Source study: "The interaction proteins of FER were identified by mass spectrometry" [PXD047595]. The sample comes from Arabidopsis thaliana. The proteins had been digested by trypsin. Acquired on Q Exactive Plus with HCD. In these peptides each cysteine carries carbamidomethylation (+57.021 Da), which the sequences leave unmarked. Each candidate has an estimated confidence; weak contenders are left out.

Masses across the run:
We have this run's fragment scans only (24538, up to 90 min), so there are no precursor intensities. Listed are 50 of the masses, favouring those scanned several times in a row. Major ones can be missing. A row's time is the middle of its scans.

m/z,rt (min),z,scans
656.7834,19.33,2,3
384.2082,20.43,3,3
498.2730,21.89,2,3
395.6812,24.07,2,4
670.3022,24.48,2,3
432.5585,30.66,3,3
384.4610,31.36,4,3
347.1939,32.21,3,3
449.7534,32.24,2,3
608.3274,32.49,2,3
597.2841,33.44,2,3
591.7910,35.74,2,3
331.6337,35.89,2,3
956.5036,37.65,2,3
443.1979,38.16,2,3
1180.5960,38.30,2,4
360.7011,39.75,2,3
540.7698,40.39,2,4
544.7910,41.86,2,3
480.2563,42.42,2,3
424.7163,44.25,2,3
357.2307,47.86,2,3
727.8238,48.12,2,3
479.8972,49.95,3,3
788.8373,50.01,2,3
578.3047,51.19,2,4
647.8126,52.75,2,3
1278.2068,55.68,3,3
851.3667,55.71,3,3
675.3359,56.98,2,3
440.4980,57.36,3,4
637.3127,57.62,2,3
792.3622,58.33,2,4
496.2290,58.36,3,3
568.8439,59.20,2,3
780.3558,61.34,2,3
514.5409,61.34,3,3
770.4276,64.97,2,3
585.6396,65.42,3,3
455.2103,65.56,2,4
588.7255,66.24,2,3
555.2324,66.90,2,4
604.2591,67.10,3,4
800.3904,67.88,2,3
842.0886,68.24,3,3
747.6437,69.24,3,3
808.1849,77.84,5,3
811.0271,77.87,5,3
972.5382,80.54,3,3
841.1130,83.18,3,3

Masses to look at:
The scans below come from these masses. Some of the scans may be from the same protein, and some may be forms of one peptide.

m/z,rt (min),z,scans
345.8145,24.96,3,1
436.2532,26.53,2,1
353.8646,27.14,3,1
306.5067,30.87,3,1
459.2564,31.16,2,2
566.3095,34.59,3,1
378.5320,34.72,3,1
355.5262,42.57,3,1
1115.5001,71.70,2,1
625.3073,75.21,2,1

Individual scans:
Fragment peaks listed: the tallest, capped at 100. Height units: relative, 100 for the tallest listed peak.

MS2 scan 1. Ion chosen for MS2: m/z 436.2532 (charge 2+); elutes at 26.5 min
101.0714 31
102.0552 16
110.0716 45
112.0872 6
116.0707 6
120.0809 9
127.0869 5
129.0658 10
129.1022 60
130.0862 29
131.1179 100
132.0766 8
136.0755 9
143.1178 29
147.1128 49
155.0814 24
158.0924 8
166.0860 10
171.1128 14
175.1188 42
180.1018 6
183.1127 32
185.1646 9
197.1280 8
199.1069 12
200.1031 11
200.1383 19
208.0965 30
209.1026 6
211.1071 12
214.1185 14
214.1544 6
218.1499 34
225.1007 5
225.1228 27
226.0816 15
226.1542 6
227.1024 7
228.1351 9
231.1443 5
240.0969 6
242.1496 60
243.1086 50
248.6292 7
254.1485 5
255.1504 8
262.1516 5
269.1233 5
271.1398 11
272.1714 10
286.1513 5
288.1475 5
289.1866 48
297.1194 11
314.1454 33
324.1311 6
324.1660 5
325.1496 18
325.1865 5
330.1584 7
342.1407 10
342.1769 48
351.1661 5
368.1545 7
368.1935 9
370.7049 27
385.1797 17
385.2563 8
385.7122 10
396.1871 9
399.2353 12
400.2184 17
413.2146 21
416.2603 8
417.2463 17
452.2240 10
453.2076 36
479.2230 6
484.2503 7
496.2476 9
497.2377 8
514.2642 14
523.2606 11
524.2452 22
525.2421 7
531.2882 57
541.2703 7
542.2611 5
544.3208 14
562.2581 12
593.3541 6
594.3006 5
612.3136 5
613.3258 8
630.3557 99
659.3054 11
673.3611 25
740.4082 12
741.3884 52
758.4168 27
Possible peptides:
- IQVNQAAK (0.99)
Marked peaks: 630.36 [y6], 242.15 [b2], 129.10 [y1-H2O], 531.29 [y5], 741.39 [y7-NH3], 147.11 [y1], 289.19 [y3], 342.18 [internal QVN], 218.15 [y2], 314.15 [internal NQA], 101.07 [immonium Q], 130.09 [y1-NH3], 225.12 [b2-NH3], 758.42 [y7], 413.21 [internal VNQA], 200.14 [y2-H2O], 400.22 [y4-NH3], 417.25 [y4], 385.18 [internal NQAA], 514.26 [y5-NH3], 399.24 [y4-H2O], 271.14 [internal QAA], 613.33 [y6-NH3], 214.15 [a2]

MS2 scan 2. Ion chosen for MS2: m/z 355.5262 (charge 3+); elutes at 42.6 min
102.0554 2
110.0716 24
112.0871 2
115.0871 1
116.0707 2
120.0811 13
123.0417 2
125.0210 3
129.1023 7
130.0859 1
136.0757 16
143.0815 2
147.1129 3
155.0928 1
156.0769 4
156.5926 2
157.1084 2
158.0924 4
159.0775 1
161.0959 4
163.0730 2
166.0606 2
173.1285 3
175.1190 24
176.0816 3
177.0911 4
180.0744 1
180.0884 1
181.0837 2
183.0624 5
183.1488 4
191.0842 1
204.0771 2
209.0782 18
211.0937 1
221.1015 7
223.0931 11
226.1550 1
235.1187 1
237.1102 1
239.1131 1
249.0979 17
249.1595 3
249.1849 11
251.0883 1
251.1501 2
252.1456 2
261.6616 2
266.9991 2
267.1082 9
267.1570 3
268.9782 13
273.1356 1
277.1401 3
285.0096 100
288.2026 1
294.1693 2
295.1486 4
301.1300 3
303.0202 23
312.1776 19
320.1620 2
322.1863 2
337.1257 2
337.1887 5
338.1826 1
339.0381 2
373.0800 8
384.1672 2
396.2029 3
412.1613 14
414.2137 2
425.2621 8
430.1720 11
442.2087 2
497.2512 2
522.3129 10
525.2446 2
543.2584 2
Possible peptides:
- EHYLPIHR (0.99)
Marked peaks: 175.12 [y1], 110.07 [immonium H], 312.18 [y2], 249.10 [b2-H2O], 136.08 [immonium Y], 412.16 [b3-H2O], 430.17 [b3], 522.31 [y4], 267.11 [b2], 425.26 [y3], 295.15 [y2-NH3], 158.09 [y1-NH3], 261.66 [y4^2+], 102.06 [a1], 525.24 [b4-H2O], 294.17 [y2-H2O], 414.21 [internal HYL], 543.26 [b4], 156.59 [y2^2+], 157.11 [y1-H2O], 112.09 [immonium R-NH3], 239.11 [a2]

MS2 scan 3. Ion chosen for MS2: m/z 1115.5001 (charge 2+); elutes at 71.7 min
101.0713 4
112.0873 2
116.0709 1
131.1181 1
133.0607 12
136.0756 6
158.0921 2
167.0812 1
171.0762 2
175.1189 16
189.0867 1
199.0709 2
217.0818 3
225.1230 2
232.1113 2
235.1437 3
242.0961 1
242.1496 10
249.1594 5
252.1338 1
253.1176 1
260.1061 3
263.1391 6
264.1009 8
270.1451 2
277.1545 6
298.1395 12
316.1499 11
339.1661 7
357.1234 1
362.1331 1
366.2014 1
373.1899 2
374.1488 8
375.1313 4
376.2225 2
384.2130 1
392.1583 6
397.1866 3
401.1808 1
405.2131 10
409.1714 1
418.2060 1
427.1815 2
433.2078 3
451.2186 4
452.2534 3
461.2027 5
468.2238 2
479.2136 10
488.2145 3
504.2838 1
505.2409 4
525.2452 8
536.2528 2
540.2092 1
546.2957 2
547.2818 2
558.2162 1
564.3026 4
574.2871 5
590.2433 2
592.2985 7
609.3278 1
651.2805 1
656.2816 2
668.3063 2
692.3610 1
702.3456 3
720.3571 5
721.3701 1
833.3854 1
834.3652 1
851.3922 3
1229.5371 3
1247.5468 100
Possible peptides: not identified

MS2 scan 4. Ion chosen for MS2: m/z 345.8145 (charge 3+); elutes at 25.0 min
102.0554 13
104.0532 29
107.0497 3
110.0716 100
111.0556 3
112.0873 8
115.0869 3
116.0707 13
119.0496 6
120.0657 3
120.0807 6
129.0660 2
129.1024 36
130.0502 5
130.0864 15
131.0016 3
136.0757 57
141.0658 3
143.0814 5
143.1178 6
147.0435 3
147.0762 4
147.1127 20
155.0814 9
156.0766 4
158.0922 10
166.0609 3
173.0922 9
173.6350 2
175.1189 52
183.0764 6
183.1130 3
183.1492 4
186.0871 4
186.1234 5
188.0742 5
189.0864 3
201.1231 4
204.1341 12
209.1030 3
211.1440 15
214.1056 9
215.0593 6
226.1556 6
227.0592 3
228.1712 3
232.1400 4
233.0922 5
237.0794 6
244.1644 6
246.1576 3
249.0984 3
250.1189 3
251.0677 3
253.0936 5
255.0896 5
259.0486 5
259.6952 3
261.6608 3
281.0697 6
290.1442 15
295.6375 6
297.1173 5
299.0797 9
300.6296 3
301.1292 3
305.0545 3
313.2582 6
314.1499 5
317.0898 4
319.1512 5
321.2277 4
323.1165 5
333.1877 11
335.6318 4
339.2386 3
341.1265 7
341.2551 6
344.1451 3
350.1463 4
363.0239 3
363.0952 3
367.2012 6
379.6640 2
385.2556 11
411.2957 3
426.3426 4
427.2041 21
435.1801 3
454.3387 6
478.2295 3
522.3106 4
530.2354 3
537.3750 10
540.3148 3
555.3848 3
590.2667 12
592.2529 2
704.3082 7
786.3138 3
Possible peptides:
- MEANYHDR (0.98)
Marked peaks: 110.07 [immonium H], 136.08 [immonium Y], 175.12 [y1], 104.05 [immonium M], 427.20 [y3], 290.14 [y2], 102.06 [immonium E], 590.27 [y4], 158.09 [y1-NH3], 214.11 [y3^2+], 112.09 [immonium R-NH3], 704.31 [y5], 295.64 [y4^2+], 233.09 [a2], 253.09 [internal HD], 186.09 [internal AN], 301.13 [internal YH], 344.15 [y5-NH3^2+], 379.66 [y6-NH3^2+]

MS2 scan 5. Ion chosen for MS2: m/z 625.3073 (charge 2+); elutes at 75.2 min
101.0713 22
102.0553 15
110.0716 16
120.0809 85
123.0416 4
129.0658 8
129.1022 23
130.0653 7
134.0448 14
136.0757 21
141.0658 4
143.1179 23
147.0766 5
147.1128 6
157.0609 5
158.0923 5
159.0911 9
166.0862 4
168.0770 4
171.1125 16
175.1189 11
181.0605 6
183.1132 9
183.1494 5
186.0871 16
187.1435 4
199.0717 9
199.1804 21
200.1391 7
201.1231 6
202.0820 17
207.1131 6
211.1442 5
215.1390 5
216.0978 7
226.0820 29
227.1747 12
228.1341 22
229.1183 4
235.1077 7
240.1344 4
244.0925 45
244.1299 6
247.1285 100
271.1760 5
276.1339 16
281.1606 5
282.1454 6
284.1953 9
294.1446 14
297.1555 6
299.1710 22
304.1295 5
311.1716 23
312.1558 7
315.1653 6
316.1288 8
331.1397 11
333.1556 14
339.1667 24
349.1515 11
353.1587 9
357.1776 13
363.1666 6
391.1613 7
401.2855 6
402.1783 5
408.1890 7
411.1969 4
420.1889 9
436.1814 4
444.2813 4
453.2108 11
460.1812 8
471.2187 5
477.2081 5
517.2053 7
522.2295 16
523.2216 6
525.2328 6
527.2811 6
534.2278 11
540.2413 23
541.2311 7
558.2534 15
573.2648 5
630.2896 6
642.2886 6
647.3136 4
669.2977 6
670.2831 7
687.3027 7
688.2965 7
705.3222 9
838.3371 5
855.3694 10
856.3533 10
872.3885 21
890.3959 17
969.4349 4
Possible peptides:
- ENINSFQGLLD (0.99)
Marked peaks: 247.13 [y2], 120.08 [immonium F], 244.09 [b2], 226.08 [b2-H2O], 339.17 [b3-H2O], 540.24 [b5-H2O], 101.07 [immonium Q], 299.17 [internal QGL], 872.39 [b8-H2O], 890.40 [b8], 558.25 [b5], 102.06 [a1], 134.04 [y1], 333.16 [internal FQG], 357.18 [b3], 331.14 [internal NSF-H2O], 349.15 [internal NSF], 453.21 [b4-H2O], 420.19 [internal SFQG], 284.20 [internal GLL], 705.32 [b6], 687.30 [b6-H2O], 541.23 [b5-NH3], 216.10 [a2], 688.30 [b6-NH3], 527.28 [y5-H2O], 297.16 [internal INS-H2O], 363.17 [internal SFQ], 315.17 [internal INS], 477.21 [internal NSFQ], 471.22 [b4], 229.12 [y2-H2O]

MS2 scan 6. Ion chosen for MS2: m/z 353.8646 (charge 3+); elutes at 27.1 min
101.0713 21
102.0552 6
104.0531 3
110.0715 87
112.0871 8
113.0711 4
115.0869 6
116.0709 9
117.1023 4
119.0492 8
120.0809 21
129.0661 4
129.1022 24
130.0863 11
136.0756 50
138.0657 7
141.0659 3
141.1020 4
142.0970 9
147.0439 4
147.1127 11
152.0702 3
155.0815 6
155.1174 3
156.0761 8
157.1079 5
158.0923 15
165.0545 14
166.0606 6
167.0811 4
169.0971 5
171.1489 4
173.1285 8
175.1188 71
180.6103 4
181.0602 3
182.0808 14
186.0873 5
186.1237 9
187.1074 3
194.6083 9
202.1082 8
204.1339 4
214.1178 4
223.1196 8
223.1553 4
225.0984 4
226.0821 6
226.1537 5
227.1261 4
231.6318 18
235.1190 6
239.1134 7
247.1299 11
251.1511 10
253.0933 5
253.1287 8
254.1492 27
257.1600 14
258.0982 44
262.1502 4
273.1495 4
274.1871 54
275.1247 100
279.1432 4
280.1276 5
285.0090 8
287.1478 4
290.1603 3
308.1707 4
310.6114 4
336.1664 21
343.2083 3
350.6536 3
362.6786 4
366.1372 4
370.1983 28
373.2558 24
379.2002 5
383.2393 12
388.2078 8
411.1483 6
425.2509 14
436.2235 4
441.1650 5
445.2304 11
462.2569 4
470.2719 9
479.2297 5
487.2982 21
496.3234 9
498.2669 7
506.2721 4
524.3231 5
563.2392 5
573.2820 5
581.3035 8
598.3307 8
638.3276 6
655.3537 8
Possible peptides:
- HHLGQNVVR (0.99)
Marked peaks: 275.12 [b2], 110.07 [immonium H], 175.12 [y1], 274.19 [y2], 370.20 [b3-H2O], 373.26 [y3], 487.30 [y4], 101.07 [immonium Q], 158.09 [y1-NH3], 257.16 [y2-NH3], 445.23 [b4], 247.13 [a2], 251.15 [internal HL], 194.61 [b3^2+], 186.12 [internal NV-CO], 470.27 [y4-NH3], 223.12 [b4^2+], 112.09 [immonium R-NH3], 655.35 [y6-NH3], 598.33 [y5-NH3], 388.21 [b3], 138.07 [b2^2+], 186.09 [internal GQ], 157.11 [y1-H2O], 223.16 [internal HL-CO], 308.17 [internal HLG], 287.15 [b5^2+], 214.12 [internal NV]

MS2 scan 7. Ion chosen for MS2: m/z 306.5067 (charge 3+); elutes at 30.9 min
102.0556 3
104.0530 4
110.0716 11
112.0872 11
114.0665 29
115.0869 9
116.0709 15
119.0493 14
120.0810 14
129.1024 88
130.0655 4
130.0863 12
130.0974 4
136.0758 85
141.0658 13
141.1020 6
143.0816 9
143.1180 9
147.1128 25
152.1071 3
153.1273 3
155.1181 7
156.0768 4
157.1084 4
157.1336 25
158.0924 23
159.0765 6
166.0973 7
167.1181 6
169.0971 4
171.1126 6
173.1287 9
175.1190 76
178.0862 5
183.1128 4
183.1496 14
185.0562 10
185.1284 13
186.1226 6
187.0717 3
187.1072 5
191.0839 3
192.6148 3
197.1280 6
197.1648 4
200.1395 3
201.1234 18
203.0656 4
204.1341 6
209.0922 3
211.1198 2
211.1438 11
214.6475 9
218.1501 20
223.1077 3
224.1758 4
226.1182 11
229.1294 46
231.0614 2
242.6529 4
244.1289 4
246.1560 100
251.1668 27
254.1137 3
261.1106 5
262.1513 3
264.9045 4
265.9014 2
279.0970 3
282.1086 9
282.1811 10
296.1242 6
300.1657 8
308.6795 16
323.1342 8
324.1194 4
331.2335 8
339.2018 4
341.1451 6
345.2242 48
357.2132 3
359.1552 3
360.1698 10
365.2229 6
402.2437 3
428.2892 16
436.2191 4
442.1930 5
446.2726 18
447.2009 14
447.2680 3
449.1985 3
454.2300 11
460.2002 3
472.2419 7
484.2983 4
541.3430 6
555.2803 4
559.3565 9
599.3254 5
Possible peptides:
- DDKLTVAR (0.99)
Marked peaks: 246.16 [y2], 175.12 [y1], 345.22 [y3], 229.13 [y2-NH3], 158.09 [y1-NH3], 446.27 [y4], 454.23 [b4-H2O], 112.09 [immonium R-NH3], 559.36 [y5], 472.24 [b4], 541.34 [y5-H2O], 341.15 [b3-H2O], 203.07 [a2], 157.11 [y1-H2O], 555.28 [b5-H2O], 359.16 [b3], 357.21 [internal DKL], 231.06 [b2]

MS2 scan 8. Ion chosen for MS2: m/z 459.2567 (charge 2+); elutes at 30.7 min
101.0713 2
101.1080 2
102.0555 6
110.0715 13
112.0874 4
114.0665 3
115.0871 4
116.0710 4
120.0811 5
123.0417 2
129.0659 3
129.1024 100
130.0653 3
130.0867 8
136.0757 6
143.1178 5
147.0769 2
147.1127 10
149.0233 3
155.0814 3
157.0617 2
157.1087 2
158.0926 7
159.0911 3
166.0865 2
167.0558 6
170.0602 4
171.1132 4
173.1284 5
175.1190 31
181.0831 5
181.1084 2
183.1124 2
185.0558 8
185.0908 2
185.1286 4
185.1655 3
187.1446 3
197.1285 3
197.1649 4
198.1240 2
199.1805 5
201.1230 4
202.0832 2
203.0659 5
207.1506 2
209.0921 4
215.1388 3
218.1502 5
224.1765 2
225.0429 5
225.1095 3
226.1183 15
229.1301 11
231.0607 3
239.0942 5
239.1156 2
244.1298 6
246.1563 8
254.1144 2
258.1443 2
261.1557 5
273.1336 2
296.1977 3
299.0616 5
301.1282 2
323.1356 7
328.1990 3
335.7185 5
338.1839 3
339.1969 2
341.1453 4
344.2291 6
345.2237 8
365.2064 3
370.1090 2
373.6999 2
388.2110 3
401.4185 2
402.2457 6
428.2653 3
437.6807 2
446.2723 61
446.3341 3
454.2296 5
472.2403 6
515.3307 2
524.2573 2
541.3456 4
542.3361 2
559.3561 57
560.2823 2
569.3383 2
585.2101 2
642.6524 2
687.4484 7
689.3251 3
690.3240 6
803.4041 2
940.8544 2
Same neutral mass as scan 7, in a different charge state and at about the same time. Shared peaks include that scan's b2, b4, y1, y2, y3, y4 and y5.
Possible peptides:
- DDKLTVAR (0.99)
Marked peaks: 446.27 [y4], 559.36 [y5], 175.12 [y1], 229.13 [y2-NH3], 345.22 [y3], 246.16 [y2], 158.09 [y1-NH3], 687.45 [y6], 344.23 [y6^2+], 472.24 [b4], 454.23 [b4-H2O], 203.07 [a2], 335.72 [y6-NH3^2+], 112.09 [immonium R-NH3], 341.15 [b3-H2O], 541.35 [y5-H2O], 231.06 [b2], 428.27 [y4-H2O], 328.20 [y3-NH3], 101.11 [immonium K], 157.11 [y1-H2O]

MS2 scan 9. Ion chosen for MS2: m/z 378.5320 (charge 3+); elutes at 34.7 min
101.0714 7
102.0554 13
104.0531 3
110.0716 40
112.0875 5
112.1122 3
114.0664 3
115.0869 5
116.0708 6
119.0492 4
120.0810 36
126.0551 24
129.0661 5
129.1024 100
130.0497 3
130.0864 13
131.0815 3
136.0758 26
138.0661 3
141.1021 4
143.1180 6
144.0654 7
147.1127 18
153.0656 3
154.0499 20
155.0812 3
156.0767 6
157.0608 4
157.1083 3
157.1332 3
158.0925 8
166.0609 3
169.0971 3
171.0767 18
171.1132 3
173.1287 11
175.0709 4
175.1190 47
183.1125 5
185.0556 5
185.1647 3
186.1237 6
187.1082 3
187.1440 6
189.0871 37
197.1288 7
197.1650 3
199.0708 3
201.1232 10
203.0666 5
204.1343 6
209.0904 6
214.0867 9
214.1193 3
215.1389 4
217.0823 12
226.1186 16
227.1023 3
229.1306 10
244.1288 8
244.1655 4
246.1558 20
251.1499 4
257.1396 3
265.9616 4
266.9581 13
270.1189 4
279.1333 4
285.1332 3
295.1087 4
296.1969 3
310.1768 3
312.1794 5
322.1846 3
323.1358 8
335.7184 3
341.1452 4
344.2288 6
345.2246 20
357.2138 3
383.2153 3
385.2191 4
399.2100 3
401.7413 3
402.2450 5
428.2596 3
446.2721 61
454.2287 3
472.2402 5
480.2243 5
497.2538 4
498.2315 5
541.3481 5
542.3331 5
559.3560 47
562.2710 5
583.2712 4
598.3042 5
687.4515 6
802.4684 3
Against scan 8, this peptide measures about 216.08 Da heavier. Shared peaks include scan 8's y1, y2, y3, y4, y5, y6 and y6^2+.
Possible peptides:
- SEDDKLTVAR (0.99)
Marked peaks: 446.27 [y4], 559.36 [y5], 175.12 [y1], 189.09 [a2], 246.16 [y2], 345.22 [y3], 102.06 [immonium E], 217.08 [b2], 229.13 [y2-NH3], 158.09 [y1-NH3], 344.23 [y6^2+], 687.45 [y6], 542.33 [y5-NH3], 541.35 [y5-H2O], 112.09 [immonium R-NH3], 472.24 [internal DDKL], 357.21 [internal DKL], 401.74 [y7^2+], 335.72 [y6-NH3^2+], 428.26 [y4-H2O], 157.11 [y1-H2O], 199.07 [b2-H2O]

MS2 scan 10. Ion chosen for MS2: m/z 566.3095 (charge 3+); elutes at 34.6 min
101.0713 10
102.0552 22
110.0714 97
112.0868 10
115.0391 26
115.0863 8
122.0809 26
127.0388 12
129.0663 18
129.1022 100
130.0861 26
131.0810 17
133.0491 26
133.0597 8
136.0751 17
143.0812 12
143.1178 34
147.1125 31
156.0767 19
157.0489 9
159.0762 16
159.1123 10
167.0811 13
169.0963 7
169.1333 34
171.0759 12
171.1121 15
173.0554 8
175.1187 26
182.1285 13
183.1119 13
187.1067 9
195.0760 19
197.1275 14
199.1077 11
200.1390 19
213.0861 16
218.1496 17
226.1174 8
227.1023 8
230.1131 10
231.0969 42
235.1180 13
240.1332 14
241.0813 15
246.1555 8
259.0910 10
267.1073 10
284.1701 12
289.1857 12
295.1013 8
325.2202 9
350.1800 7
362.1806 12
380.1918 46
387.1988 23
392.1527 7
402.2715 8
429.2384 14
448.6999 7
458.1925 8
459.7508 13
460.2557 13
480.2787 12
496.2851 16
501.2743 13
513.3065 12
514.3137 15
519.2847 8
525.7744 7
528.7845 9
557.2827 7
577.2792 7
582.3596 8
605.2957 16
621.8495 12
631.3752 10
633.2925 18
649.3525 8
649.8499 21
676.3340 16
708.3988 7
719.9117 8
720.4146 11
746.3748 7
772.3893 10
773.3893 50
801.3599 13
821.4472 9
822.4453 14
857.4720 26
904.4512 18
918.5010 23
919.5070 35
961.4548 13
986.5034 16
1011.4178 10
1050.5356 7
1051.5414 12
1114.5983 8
Possible peptides:
- EEPVKKEPETQLAAK (0.99)
Marked peaks: 129.10 [y1-H2O], 231.10 [a2], 147.11 [y1], 130.09 [y1-NH3], 857.47 [y8], 102.06 [a1], 200.14 [y2-H2O], 218.15 [y2], 986.50 [y9], 241.08 [b2-H2O], 429.24 [y8^2+], 822.45 [b7-H2O], 513.31 [y5-NH3], 480.28 [y13^3+], 289.19 [y3], 621.85 [y11^2+], 720.41 [y13^2+ M+1], 259.09 [b2], 631.38 [y6], 101.07 [immonium Q], 719.91 [y13^2+], 1114.60 [y10], 402.27 [y4]

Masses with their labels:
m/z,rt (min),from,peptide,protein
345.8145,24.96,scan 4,MEANYHDR,At5g39410
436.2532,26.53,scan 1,IQVNQAAK,RPL17A (or a close relative)
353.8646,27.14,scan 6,HHLGQNVVR,At5g08670 (or a close relative)
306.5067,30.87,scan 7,DDKLTVAR,At5g08670 (or a close relative)
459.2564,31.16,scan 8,DDKLTVAR,At5g08670 (or a close relative)
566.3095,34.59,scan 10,EEPVKKEPETQLAAK,RPL17A (or a close relative)
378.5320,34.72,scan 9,SEDDKLTVAR,At5g08670 (or a close relative)
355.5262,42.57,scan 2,EHYLPIHR,At5g08670 (or a close relative)
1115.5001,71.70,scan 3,unknown,-
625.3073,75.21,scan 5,ENINSFQGLLD,At5g08670 (or a close relative)

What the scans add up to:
- Scans 1 and 10: 2 peptides of Large ribosomal subunit protein uL22z (RPL17A, Q93VI3). These scans cover residues 118-125 and 155-169 of its 176 residues. Each could also come from a close relative.
- Scans 2, 5, 6, 7, 8 and 9: 5 peptides of ATP synthase subunit beta-1, mitochondrial (At5g08670, P83483). These scans cover residues 126-134, 186-193, 474-483 and 513-523 of its 556 residues. Each could also come from a close relative.